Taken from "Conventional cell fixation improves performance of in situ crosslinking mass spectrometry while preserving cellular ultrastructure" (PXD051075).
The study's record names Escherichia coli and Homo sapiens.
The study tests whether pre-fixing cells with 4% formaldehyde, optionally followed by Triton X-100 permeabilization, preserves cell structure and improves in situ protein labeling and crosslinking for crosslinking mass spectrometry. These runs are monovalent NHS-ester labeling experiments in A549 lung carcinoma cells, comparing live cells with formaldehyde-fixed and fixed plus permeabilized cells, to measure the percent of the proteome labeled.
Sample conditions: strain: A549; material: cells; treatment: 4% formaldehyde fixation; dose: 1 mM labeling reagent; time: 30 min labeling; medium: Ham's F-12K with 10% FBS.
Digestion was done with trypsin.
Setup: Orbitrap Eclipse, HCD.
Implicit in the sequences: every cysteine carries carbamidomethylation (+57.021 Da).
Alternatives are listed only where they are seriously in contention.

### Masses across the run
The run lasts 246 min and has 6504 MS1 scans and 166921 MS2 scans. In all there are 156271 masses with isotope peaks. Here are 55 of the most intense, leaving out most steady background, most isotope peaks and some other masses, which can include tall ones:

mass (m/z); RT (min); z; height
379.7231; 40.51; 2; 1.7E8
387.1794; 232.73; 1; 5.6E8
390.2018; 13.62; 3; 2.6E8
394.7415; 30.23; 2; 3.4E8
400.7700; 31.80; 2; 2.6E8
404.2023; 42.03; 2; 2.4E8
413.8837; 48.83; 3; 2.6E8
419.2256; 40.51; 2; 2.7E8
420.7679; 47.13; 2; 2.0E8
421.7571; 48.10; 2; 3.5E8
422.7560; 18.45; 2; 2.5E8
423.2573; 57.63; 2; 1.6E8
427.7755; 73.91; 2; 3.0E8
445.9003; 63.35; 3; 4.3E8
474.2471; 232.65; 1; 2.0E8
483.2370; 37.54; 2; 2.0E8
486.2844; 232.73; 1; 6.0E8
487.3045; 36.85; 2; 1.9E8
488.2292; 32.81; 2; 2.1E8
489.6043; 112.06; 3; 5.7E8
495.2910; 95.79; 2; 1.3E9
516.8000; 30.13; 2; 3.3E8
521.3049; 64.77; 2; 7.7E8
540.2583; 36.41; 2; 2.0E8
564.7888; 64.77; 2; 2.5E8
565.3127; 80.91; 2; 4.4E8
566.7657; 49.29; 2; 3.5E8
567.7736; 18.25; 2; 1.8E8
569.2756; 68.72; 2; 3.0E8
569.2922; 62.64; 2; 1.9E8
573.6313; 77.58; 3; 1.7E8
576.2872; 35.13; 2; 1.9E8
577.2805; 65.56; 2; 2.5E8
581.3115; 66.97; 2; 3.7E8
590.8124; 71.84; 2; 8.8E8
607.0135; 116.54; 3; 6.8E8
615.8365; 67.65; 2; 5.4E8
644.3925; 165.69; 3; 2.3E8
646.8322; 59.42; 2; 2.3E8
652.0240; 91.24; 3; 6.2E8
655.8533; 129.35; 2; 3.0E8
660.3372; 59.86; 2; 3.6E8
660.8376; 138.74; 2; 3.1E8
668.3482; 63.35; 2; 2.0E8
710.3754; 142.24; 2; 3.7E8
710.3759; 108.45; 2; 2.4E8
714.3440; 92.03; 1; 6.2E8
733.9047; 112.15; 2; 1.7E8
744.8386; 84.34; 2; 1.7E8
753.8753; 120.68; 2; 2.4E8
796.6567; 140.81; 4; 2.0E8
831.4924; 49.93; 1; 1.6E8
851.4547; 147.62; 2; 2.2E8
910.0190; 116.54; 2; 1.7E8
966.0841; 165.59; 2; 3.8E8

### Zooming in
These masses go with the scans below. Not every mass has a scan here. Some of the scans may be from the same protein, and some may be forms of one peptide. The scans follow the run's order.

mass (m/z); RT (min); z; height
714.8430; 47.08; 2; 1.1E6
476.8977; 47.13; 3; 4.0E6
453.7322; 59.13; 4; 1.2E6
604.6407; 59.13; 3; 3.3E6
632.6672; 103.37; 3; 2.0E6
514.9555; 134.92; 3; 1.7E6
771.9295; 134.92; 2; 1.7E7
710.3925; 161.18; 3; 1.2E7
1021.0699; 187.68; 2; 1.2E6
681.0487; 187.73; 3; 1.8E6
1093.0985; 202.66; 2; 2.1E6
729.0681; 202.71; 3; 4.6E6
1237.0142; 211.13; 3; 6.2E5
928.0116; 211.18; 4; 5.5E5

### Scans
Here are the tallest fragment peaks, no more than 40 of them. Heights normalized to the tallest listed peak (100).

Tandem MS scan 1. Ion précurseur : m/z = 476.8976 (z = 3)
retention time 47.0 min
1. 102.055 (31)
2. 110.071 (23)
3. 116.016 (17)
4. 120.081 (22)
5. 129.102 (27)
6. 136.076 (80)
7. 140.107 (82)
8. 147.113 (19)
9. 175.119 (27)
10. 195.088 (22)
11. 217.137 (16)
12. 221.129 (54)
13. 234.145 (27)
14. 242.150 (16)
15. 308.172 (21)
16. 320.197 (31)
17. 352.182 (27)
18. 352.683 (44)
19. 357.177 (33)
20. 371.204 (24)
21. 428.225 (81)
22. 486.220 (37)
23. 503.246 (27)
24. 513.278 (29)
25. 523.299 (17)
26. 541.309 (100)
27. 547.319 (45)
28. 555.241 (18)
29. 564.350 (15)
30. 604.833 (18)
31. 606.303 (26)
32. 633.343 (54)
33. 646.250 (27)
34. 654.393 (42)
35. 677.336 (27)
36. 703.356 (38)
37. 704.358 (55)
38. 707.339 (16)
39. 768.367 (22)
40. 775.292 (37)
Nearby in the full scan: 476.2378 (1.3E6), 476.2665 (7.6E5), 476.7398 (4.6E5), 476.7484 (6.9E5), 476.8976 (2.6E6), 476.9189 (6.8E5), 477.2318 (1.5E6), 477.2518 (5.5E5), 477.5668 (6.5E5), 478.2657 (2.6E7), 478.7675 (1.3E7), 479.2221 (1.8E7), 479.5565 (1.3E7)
Marked peaks:
| m/z | ion |
|---|---|
| 147.11 | y1+ |
| 234.15 | y2+ |
| 371.20 | y3+ |
| 428.23 | y4+ |
| 541.31 | y5+ |
| 654.39 | y6+ |
| 242.15 | b2+ |
| 357.18 | b3+ |
| 486.22 | b4+ |
| 646.25 | b5+ |
| 775.29 | b6+ |
| 129.10 | y1-H2O+ |
| 523.30 | y5-H2O+ |
| 308.17 | internal LGH |
| 102.06 | imm(E) |
| 110.07 | imm(H) |
Match: (prop)-KGDECELLGHSK 0.80 / K(prop)GDECELLGHSK 0.10
Protein: Elongation factor Tu, mitochondrial (TUFM, P49411)

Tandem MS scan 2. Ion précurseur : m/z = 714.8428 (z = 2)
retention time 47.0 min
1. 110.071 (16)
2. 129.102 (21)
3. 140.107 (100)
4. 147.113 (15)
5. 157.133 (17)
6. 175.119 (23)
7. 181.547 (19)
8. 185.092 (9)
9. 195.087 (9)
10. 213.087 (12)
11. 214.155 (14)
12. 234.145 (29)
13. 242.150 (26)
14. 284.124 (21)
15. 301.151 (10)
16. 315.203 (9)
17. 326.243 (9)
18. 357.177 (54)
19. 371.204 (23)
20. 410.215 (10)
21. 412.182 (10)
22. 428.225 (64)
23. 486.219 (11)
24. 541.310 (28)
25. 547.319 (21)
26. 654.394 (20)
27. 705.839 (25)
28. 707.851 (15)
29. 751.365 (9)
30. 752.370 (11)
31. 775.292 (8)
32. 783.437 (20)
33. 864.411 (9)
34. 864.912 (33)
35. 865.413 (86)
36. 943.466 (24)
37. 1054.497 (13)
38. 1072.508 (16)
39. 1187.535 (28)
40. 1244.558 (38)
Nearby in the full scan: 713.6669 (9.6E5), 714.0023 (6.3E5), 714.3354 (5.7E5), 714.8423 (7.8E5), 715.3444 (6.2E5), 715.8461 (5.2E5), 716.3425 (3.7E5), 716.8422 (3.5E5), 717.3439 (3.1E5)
Marked peaks:
| m/z | ion |
|---|---|
| 147.11 | y1+ |
| 234.15 | y2+ |
| 371.20 | y3+ |
| 428.23 | y4+ |
| 541.31 | y5+ |
| 654.39 | y6+ |
| 783.44 | y7+ |
| 943.47 | y8+ |
| 1072.51 | y9+ |
| 1187.54 | y10+ |
| 1244.56 | y11+ |
| 242.15 | b2+ |
| 357.18 | b3+ |
| 486.22 | b4+ |
| 775.29 | b6+ |
| 129.10 | y1-H2O+ |
| 410.22 | y4-H2O+ |
| 1054.50 | y9-H2O+ |
| 157.13 | a1+ |
| 214.16 | a2+ |
| 705.84 | parent-H2O++ |
| 195.09 | internal GH |
| 110.07 | imm(H) |
Match: K(prop)GDECELLGHSK 0.80 / (prop)-KGDECELLGHSK 0.10
Protein: Elongation factor Tu, mitochondrial (TUFM, P49411)

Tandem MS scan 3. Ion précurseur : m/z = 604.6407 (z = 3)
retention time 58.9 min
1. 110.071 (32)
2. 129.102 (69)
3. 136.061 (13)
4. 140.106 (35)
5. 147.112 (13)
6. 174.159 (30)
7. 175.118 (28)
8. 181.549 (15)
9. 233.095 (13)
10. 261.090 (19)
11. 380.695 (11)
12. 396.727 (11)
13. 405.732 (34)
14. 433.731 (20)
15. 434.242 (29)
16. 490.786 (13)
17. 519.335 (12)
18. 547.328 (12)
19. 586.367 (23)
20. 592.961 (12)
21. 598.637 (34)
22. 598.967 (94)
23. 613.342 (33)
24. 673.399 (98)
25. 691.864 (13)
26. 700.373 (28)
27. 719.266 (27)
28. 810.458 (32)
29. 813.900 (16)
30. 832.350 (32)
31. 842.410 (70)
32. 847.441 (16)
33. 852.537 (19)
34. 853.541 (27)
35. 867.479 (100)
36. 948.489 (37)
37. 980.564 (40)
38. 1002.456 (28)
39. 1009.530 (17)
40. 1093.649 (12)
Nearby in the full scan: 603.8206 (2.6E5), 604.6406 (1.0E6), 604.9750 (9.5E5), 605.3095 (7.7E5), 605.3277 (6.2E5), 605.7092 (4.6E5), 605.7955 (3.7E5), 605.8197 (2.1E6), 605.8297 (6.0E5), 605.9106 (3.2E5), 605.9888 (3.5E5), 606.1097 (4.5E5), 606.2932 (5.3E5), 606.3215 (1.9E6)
Marked peaks:
| m/z | ion |
|---|---|
| 175.12 | y1+ |
| 586.37 | y4+ |
| 673.40 | y5+ |
| 810.46 | y6+ |
| 405.73 | y6++ |
| 867.48 | y7+ |
| 434.24 | y7++ |
| 980.56 | y8+ |
| 490.79 | y8++ |
| 1093.65 | y9+ |
| 547.33 | y9++ |
| 691.86 | y11++ |
| 813.90 | y13++ |
| 842.41 | y14++ |
| 719.27 | b6+ |
| 832.35 | b7+ |
| 1002.46 | b9+ |
| 396.73 | y6-H2O++ |
| 598.64 | parent-H2O+++ |
| 598.97 | parent-NH3+++ |
| 110.07 | imm(H) |
Match: KGDECELLGHSK(prop)NIR 0.85
Protein: Elongation factor Tu, mitochondrial (TUFM, P49411)

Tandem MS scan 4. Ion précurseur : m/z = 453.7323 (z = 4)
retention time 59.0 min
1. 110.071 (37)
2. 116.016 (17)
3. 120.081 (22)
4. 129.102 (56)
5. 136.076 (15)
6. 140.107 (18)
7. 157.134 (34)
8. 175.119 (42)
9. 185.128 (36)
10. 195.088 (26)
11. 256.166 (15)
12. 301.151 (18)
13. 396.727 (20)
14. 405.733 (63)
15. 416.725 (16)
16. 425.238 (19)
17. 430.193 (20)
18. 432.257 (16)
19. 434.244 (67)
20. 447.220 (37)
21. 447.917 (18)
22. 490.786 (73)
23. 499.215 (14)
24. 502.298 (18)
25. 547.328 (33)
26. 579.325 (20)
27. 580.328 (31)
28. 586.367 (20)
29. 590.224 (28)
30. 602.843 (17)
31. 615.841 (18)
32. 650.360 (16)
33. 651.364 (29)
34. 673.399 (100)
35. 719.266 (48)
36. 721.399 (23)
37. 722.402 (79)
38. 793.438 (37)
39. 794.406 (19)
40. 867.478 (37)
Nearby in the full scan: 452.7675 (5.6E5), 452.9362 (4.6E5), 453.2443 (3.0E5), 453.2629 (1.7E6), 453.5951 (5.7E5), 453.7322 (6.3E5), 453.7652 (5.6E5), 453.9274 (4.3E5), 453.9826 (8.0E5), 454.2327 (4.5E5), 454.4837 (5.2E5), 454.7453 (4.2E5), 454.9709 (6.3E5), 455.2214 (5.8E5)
Same neutral mass as scan 3, in a different charge state and at about the same time. Shared peaks include that scan's y1+, y4+, y5+, y6++, y7+, y7++, y8++ and y9++.
Marked peaks:
| m/z | ion |
|---|---|
| 175.12 | y1+ |
| 586.37 | y4+ |
| 673.40 | y5+ |
| 405.73 | y6++ |
| 867.48 | y7+ |
| 434.24 | y7++ |
| 490.79 | y8++ |
| 547.33 | y9++ |
| 301.15 | b3+ |
| 430.19 | b4+ |
| 590.22 | b5+ |
| 719.27 | b6+ |
| 793.44 | y6-NH3+ |
| 396.73 | y6-H2O++ |
| 425.24 | y7-H2O++ |
| 602.84 | y10-H2O++ |
| 195.09 | internal GH |
| 110.07 | imm(H) |
Match: KGDECELLGHSK(prop)NIR 0.80
Protein: Elongation factor Tu, mitochondrial (TUFM, P49411), if the peptide is right

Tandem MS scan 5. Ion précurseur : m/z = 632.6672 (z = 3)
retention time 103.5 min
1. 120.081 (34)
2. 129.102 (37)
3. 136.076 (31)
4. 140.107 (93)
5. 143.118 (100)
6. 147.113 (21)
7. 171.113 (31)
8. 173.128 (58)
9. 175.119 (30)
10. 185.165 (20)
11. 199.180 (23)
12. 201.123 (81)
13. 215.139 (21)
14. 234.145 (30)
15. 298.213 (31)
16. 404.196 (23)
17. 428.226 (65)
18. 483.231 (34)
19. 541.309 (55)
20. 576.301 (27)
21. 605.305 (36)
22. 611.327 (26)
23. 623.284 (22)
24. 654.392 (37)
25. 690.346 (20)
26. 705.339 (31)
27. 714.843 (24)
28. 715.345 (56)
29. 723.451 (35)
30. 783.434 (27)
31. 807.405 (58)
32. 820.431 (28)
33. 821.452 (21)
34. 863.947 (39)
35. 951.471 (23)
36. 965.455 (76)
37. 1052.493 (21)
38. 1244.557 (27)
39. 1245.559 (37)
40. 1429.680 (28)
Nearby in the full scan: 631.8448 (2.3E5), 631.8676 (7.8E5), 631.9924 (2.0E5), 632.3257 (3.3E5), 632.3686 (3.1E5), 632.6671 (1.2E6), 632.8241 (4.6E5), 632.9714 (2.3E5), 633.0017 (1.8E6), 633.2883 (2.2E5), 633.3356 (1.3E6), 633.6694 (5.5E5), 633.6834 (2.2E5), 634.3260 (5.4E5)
Marked peaks:
| m/z | ion |
|---|---|
| 147.11 | y1+ |
| 234.15 | y2+ |
| 428.23 | y4+ |
| 541.31 | y5+ |
| 654.39 | y6+ |
| 783.43 | y7+ |
| 1244.56 | y11+ |
| 714.84 | y12++ |
| 171.11 | b2+ |
| 129.10 | y1-H2O+ |
| 143.12 | a2+ |
| 1245.56 | y11+ M+1 |
Match: GILK(prop)K(prop)GDECELLGHSK 0.90
Protein: Elongation factor Tu, mitochondrial (TUFM, P49411)

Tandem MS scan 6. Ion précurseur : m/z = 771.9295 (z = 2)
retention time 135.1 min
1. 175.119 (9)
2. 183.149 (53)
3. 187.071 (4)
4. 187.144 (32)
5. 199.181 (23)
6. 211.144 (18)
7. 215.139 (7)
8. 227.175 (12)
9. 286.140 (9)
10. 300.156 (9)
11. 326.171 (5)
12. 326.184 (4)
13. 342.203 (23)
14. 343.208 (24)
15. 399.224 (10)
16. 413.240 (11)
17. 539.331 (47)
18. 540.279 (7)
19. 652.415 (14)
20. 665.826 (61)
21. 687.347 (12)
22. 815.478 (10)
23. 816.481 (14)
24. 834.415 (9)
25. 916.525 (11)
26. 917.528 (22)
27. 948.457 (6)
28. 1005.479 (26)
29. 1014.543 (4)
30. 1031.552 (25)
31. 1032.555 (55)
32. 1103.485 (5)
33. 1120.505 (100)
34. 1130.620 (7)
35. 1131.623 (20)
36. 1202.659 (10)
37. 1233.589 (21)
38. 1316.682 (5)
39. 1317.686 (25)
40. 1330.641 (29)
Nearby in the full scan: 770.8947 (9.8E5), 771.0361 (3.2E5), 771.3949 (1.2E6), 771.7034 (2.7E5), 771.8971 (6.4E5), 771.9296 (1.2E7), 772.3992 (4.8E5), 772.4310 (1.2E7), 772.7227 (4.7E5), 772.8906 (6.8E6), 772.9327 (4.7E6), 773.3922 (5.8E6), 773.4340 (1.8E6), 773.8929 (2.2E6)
Marked peaks:
| m/z | ion |
|---|---|
| 175.12 | y1+ |
| 343.21 | y3+ |
| 539.33 | y5+ |
| 652.42 | y6+ |
| 815.48 | y7+ |
| 916.53 | y8+ |
| 1031.55 | y9+ |
| 1130.62 | y10+ |
| 1316.68 | y12+ |
| 227.18 | b2+ |
| 342.20 | b3+ |
| 413.24 | b4+ |
| 326.18 | y3-NH3+ |
| 199.18 | a2+ |
| 286.14 | internal DAV |
| 300.16 | internal LDA |
| 399.22 | internal LDAV |
Match: LLDAVDTYIPVPAR 0.99
Protein: Elongation factor Tu, mitochondrial (TUFM, P49411)
Likely interfering peptide: TIPIDGNFFTYTR/2 at m/z 772.89, with b2+ 215.14, y4+ 540.28, y5+ 687.35, y6+ 834.42, y7+ 948.46, y8+ 1005.48, y9+ 1120.51, y10+ 1233.59, y11+ 1330.64

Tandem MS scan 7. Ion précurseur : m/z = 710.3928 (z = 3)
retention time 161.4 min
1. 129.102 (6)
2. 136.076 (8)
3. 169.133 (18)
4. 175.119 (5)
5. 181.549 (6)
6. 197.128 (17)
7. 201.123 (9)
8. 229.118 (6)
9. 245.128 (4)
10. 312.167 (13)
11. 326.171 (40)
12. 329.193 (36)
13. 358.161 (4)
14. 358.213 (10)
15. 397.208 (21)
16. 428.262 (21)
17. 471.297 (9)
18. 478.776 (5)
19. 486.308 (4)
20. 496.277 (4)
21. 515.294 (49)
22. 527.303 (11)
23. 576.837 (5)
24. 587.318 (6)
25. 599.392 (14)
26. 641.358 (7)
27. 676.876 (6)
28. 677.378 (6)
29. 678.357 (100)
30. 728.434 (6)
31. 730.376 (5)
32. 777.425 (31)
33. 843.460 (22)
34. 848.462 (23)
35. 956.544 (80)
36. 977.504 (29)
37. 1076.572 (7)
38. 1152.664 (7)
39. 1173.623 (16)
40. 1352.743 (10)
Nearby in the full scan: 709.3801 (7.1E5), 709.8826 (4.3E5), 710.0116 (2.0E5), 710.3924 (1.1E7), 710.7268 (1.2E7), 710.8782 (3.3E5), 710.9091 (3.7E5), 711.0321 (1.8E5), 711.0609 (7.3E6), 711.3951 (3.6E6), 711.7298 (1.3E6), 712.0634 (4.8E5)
Marked peaks:
| m/z | ion |
|---|---|
| 175.12 | y1+ |
| 329.19 | y3+ |
| 428.26 | y4+ |
| 515.29 | y5+ |
| 678.36 | y6+ |
| 777.43 | y7+ |
| 848.46 | y8+ |
| 977.50 | y9+ |
| 1076.57 | y10+ |
| 1173.62 | y11+ |
| 587.32 | y11++ |
| 229.12 | b2+ |
| 358.16 | b3+ |
| 730.38 | b6+ |
| 843.46 | b7+ |
| 956.54 | b8+ |
| 478.78 | b8++ |
| 527.30 | b9++ |
| 1152.66 | b10+ |
| 576.84 | b10++ |
| 641.36 | b11++ |
| 1352.74 | b12+ |
| 676.88 | b12++ |
| 312.17 | y3-NH3+ |
| 201.12 | a2+ |
| 169.13 | internal PV-CO |
| 197.13 | internal PV |
| 245.13 | internal PF |
| 326.17 | internal PVE |
| 358.21 | internal PFL |
| 397.21 | internal PVEA |
| 471.30 | internal PFLL |
| 486.31 | internal KPFL |
| 496.28 | internal PVEAV |
| 136.08 | imm(Y) |
| 677.38 | b12++ M+1 |
Match: DLEKPFLLPVEAVYSVPGR 0.99
Protein: Elongation factor Tu, mitochondrial (TUFM, P49411)

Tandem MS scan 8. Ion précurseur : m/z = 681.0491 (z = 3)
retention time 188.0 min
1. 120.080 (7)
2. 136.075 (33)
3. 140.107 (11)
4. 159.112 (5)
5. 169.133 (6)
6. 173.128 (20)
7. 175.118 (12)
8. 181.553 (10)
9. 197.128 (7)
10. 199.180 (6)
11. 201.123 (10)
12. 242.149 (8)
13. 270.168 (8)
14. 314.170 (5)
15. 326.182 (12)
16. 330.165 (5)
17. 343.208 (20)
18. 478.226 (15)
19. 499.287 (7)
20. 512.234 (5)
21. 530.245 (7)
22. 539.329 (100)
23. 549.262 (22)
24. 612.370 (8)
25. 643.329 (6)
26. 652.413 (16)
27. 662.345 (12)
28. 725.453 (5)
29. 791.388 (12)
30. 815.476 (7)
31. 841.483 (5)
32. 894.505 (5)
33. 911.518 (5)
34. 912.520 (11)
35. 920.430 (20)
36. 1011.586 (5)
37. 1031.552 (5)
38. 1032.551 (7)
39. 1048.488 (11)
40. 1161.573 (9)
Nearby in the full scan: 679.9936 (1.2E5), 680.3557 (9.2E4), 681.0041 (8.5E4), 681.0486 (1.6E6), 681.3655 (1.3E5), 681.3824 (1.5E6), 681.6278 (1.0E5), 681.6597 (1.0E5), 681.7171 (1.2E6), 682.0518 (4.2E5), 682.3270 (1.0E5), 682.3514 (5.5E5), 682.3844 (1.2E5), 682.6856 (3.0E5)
Relative to scan 6, the neutral mass is about 498.28 Da heavier. The peaks in common include that scan's y1+, y3+, y5+, y6+, y7+ and y9+. Moved by the same mass: that scan's b2+ to 725.45 (b6+ here), b4+ to 911.52 (b8+ here).
Marked peaks:
| m/z | ion |
|---|---|
| 175.12 | y1+ |
| 343.21 | y3+ |
| 539.33 | y5+ |
| 270.17 | y5++ |
| 652.41 | y6+ |
| 815.48 | y7+ |
| 1031.55 | y9+ |
| 499.29 | b4+ |
| 612.37 | b5+ |
| 725.45 | b6+ |
| 911.52 | b8+ |
| 326.18 | y3-NH3+ |
| 159.11 | a2+ |
| 169.13 | internal PV-CO |
| 197.13 | internal PV |
| 136.08 | imm(Y) |
| 1032.55 | y9+ M+1 |
Match: SVQK(prop)LLDAVDTYIPVPAR 0.90
Protein: Elongation factor Tu, mitochondrial (TUFM, P49411)

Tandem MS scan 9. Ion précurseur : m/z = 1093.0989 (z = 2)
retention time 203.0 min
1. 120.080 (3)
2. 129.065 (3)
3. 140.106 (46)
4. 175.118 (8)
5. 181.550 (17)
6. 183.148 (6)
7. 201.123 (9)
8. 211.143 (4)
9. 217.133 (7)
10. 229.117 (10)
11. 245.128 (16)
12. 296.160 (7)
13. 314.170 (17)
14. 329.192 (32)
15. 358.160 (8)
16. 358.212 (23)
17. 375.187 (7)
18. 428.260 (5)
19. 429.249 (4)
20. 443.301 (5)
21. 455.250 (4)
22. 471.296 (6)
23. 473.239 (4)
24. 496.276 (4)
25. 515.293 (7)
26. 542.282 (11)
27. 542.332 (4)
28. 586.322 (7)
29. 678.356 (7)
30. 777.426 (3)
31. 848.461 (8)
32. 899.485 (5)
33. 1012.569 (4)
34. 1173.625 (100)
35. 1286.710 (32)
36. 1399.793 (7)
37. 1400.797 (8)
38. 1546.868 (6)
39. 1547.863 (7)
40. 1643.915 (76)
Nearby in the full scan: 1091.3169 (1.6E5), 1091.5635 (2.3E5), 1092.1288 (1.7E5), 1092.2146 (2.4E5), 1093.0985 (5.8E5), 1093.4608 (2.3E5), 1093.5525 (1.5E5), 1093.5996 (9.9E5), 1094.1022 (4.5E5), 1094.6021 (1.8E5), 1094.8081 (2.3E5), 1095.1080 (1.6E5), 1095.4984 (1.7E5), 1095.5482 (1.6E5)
Against scan 7, the neutral mass is about 56.03 Da heavier. Shared peaks include that scan's y1+, y3+, y4+, y5+, y6+, y7+, y8+ and y11+. Moved by the same mass: that scan's b7+ to 899.49, b8+ to 1012.57.
Marked peaks:
| m/z | ion |
|---|---|
| 175.12 | y1+ |
| 329.19 | y3+ |
| 428.26 | y4+ |
| 515.29 | y5+ |
| 678.36 | y6+ |
| 777.43 | y7+ |
| 848.46 | y8+ |
| 1173.63 | y11+ |
| 1286.71 | y12+ |
| 1399.79 | y13+ |
| 1546.87 | y14+ |
| 1643.92 | y15+ |
| 229.12 | b2+ |
| 358.16 | b3+ |
| 542.28 | b4+ |
| 899.49 | b7+ |
| 1012.57 | b8+ |
| 201.12 | a2+ |
| 183.15 | internal LP-CO |
| 211.14 | internal LP |
| 217.13 | internal PF-CO |
| 245.13 | internal PF |
| 296.16 | internal EK(prop)-H2O |
| 314.17 | internal EK(prop) |
| 358.21 | internal PFL |
| 429.25 | internal K(prop)PF |
| 471.30 | internal PFLL |
| 496.28 | internal PVEAV |
| 542.33 | internal K(prop)PFL |
| 120.08 | imm(F) |
| 1400.80 | y13+ M+1 |
| 1547.86 | y14+ M+1 |
Match: DLEK(prop)PFLLPVEAVYSVPGR 0.90
Protein: Elongation factor Tu, mitochondrial (TUFM, P49411)

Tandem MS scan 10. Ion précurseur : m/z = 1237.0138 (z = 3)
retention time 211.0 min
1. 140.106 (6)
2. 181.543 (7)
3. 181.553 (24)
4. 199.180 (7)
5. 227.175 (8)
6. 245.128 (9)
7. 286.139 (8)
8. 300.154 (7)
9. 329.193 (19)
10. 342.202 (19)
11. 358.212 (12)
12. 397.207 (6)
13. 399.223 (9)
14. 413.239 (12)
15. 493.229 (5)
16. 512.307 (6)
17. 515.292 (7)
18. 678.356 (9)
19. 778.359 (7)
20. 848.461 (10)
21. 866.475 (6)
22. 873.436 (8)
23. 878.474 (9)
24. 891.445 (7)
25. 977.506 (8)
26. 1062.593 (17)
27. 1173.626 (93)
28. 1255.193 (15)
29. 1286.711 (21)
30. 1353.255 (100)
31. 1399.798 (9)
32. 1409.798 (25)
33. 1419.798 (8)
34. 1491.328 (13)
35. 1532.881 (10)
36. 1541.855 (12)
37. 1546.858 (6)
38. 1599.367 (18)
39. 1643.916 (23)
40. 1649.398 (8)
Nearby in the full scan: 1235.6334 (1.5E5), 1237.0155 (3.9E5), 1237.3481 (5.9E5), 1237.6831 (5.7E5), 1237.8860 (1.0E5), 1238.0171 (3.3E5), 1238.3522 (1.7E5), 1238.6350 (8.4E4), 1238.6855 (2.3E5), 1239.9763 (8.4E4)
Against scan 9, the neutral mass is about 1523.84 Da heavier. Recurring here: scan 9's y5+, y6+, y8+, y11+, y12+, y13+, y14+ and y15+.
Marked peaks:
| m/z | ion |
|---|---|
| 329.19 | y3+ |
| 515.29 | y5+ |
| 678.36 | y6+ |
| 848.46 | y8+ |
| 977.51 | y9+ |
| 1173.63 | y11+ |
| 1286.71 | y12+ |
| 1399.80 | y13+ |
| 1546.86 | y14+ |
| 1643.92 | y15+ |
| 1255.19 | y22++ |
| 1353.26 | y24++ |
| 1409.80 | y25++ |
| 1491.33 | y26++ |
| 1541.86 | y27++ |
| 1599.37 | y28++ |
| 227.18 | b2+ |
| 342.20 | b3+ |
| 413.24 | b4+ |
| 512.31 | b5+ |
| 891.45 | b8+ |
| 873.44 | b8-H2O+ |
| 199.18 | a2+ |
| 245.13 | internal PF |
| 286.14 | internal DAV |
| 300.15 | internal LDA |
| 358.21 | internal PFL |
| 397.21 | internal PVEA |
| 399.22 | internal LDAV |
| 493.23 | internal DTYI |
Match: LLDAVDTYIPVPARDLEK(prop)PFLLPVEAVYSVPGR 0.80
Protein: Elongation factor Tu, mitochondrial (TUFM, P49411), if the peptide is right

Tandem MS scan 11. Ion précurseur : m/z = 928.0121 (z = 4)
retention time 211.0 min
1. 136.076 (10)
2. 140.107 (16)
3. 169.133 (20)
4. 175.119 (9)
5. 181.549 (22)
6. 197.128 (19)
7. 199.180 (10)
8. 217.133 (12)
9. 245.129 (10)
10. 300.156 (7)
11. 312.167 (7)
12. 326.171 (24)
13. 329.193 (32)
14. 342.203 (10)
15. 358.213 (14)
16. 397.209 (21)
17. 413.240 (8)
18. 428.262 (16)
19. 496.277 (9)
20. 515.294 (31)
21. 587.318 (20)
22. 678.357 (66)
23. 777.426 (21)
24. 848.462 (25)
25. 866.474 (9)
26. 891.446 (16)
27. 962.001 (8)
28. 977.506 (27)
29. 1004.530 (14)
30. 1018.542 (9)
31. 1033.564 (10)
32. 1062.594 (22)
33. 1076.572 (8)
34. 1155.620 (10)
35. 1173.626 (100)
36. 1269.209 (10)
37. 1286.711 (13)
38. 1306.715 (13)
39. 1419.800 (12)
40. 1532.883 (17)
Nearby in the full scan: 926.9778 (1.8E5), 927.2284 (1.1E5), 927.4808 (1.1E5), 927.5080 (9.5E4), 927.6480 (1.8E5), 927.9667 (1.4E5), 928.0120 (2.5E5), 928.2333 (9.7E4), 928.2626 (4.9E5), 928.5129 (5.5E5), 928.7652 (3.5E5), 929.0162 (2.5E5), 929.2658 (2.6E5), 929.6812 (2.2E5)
Compared with scan 9, this peptide measures about 1523.84 Da heavier. Recurring here: that scan's y3+, y4+, y5+, y6+, y7+, y8+, y11+ and y12+.
Marked peaks:
| m/z | ion |
|---|---|
| 175.12 | y1+ |
| 329.19 | y3+ |
| 428.26 | y4+ |
| 515.29 | y5+ |
| 678.36 | y6+ |
| 777.43 | y7+ |
| 848.46 | y8+ |
| 977.51 | y9+ |
| 1076.57 | y10+ |
| 1173.63 | y11+ |
| 587.32 | y11++ |
| 1286.71 | y12+ |
| 342.20 | b3+ |
| 413.24 | b4+ |
| 891.45 | b8+ |
| 1004.53 | b9+ |
| 1033.56 | b18++ |
| 1155.62 | b20++ |
| 312.17 | y3-NH3+ |
| 199.18 | a2+ |
| 169.13 | internal PV-CO |
| 197.13 | internal PV |
| 217.13 | internal PF-CO |
| 245.13 | internal PF |
| 300.16 | internal LDA |
| 326.17 | internal PVE |
| 358.21 | internal PFL |
| 397.21 | internal PVEA |
| 496.28 | internal PVEAV |
| 136.08 | imm(Y) |
Match: LLDAVDTYIPVPARDLEK(prop)PFLLPVEAVYSVPGR 0.75
Protein: Elongation factor Tu, mitochondrial (TUFM, P49411), if the peptide is right

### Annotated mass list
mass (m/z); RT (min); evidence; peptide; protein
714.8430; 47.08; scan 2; K(prop)GDECELLGHSK (site uncertain); TUFM
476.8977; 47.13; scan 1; (prop)-KGDECELLGHSK (site uncertain); TUFM
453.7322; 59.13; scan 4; KGDECELLGHSK(prop)NIR (uncertain); TUFM, if the peptide is right
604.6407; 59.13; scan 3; KGDECELLGHSK(prop)NIR; TUFM
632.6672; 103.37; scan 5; GILK(prop)K(prop)GDECELLGHSK; TUFM
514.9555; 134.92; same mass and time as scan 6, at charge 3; LLDAVDTYIPVPAR; TUFM
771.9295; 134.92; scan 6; LLDAVDTYIPVPAR; TUFM
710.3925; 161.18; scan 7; DLEKPFLLPVEAVYSVPGR; TUFM
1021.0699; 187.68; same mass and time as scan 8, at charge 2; SVQK(prop)LLDAVDTYIPVPAR; TUFM
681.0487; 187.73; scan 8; SVQK(prop)LLDAVDTYIPVPAR; TUFM
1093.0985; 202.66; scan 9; DLEK(prop)PFLLPVEAVYSVPGR; TUFM
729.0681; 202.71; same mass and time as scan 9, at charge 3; DLEK(prop)PFLLPVEAVYSVPGR; TUFM
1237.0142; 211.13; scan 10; LLDAVDTYIPVPARDLEK(prop)PFLLPVEAVYSVPGR (uncertain); TUFM, if the peptide is right
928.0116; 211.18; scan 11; LLDAVDTYIPVPARDLEK(prop)PFLLPVEAVYSVPGR (uncertain); TUFM, if the peptide is right

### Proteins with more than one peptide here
- Scans 1, 2, 3, 5, 6, 7, 8 and 9: 6 peptides of Elongation factor Tu, mitochondrial (TUFM, P49411). These scans cover residues 238-274 and 285-303 of its 455 residues. Scans 4, 10 and 11 may belong here too.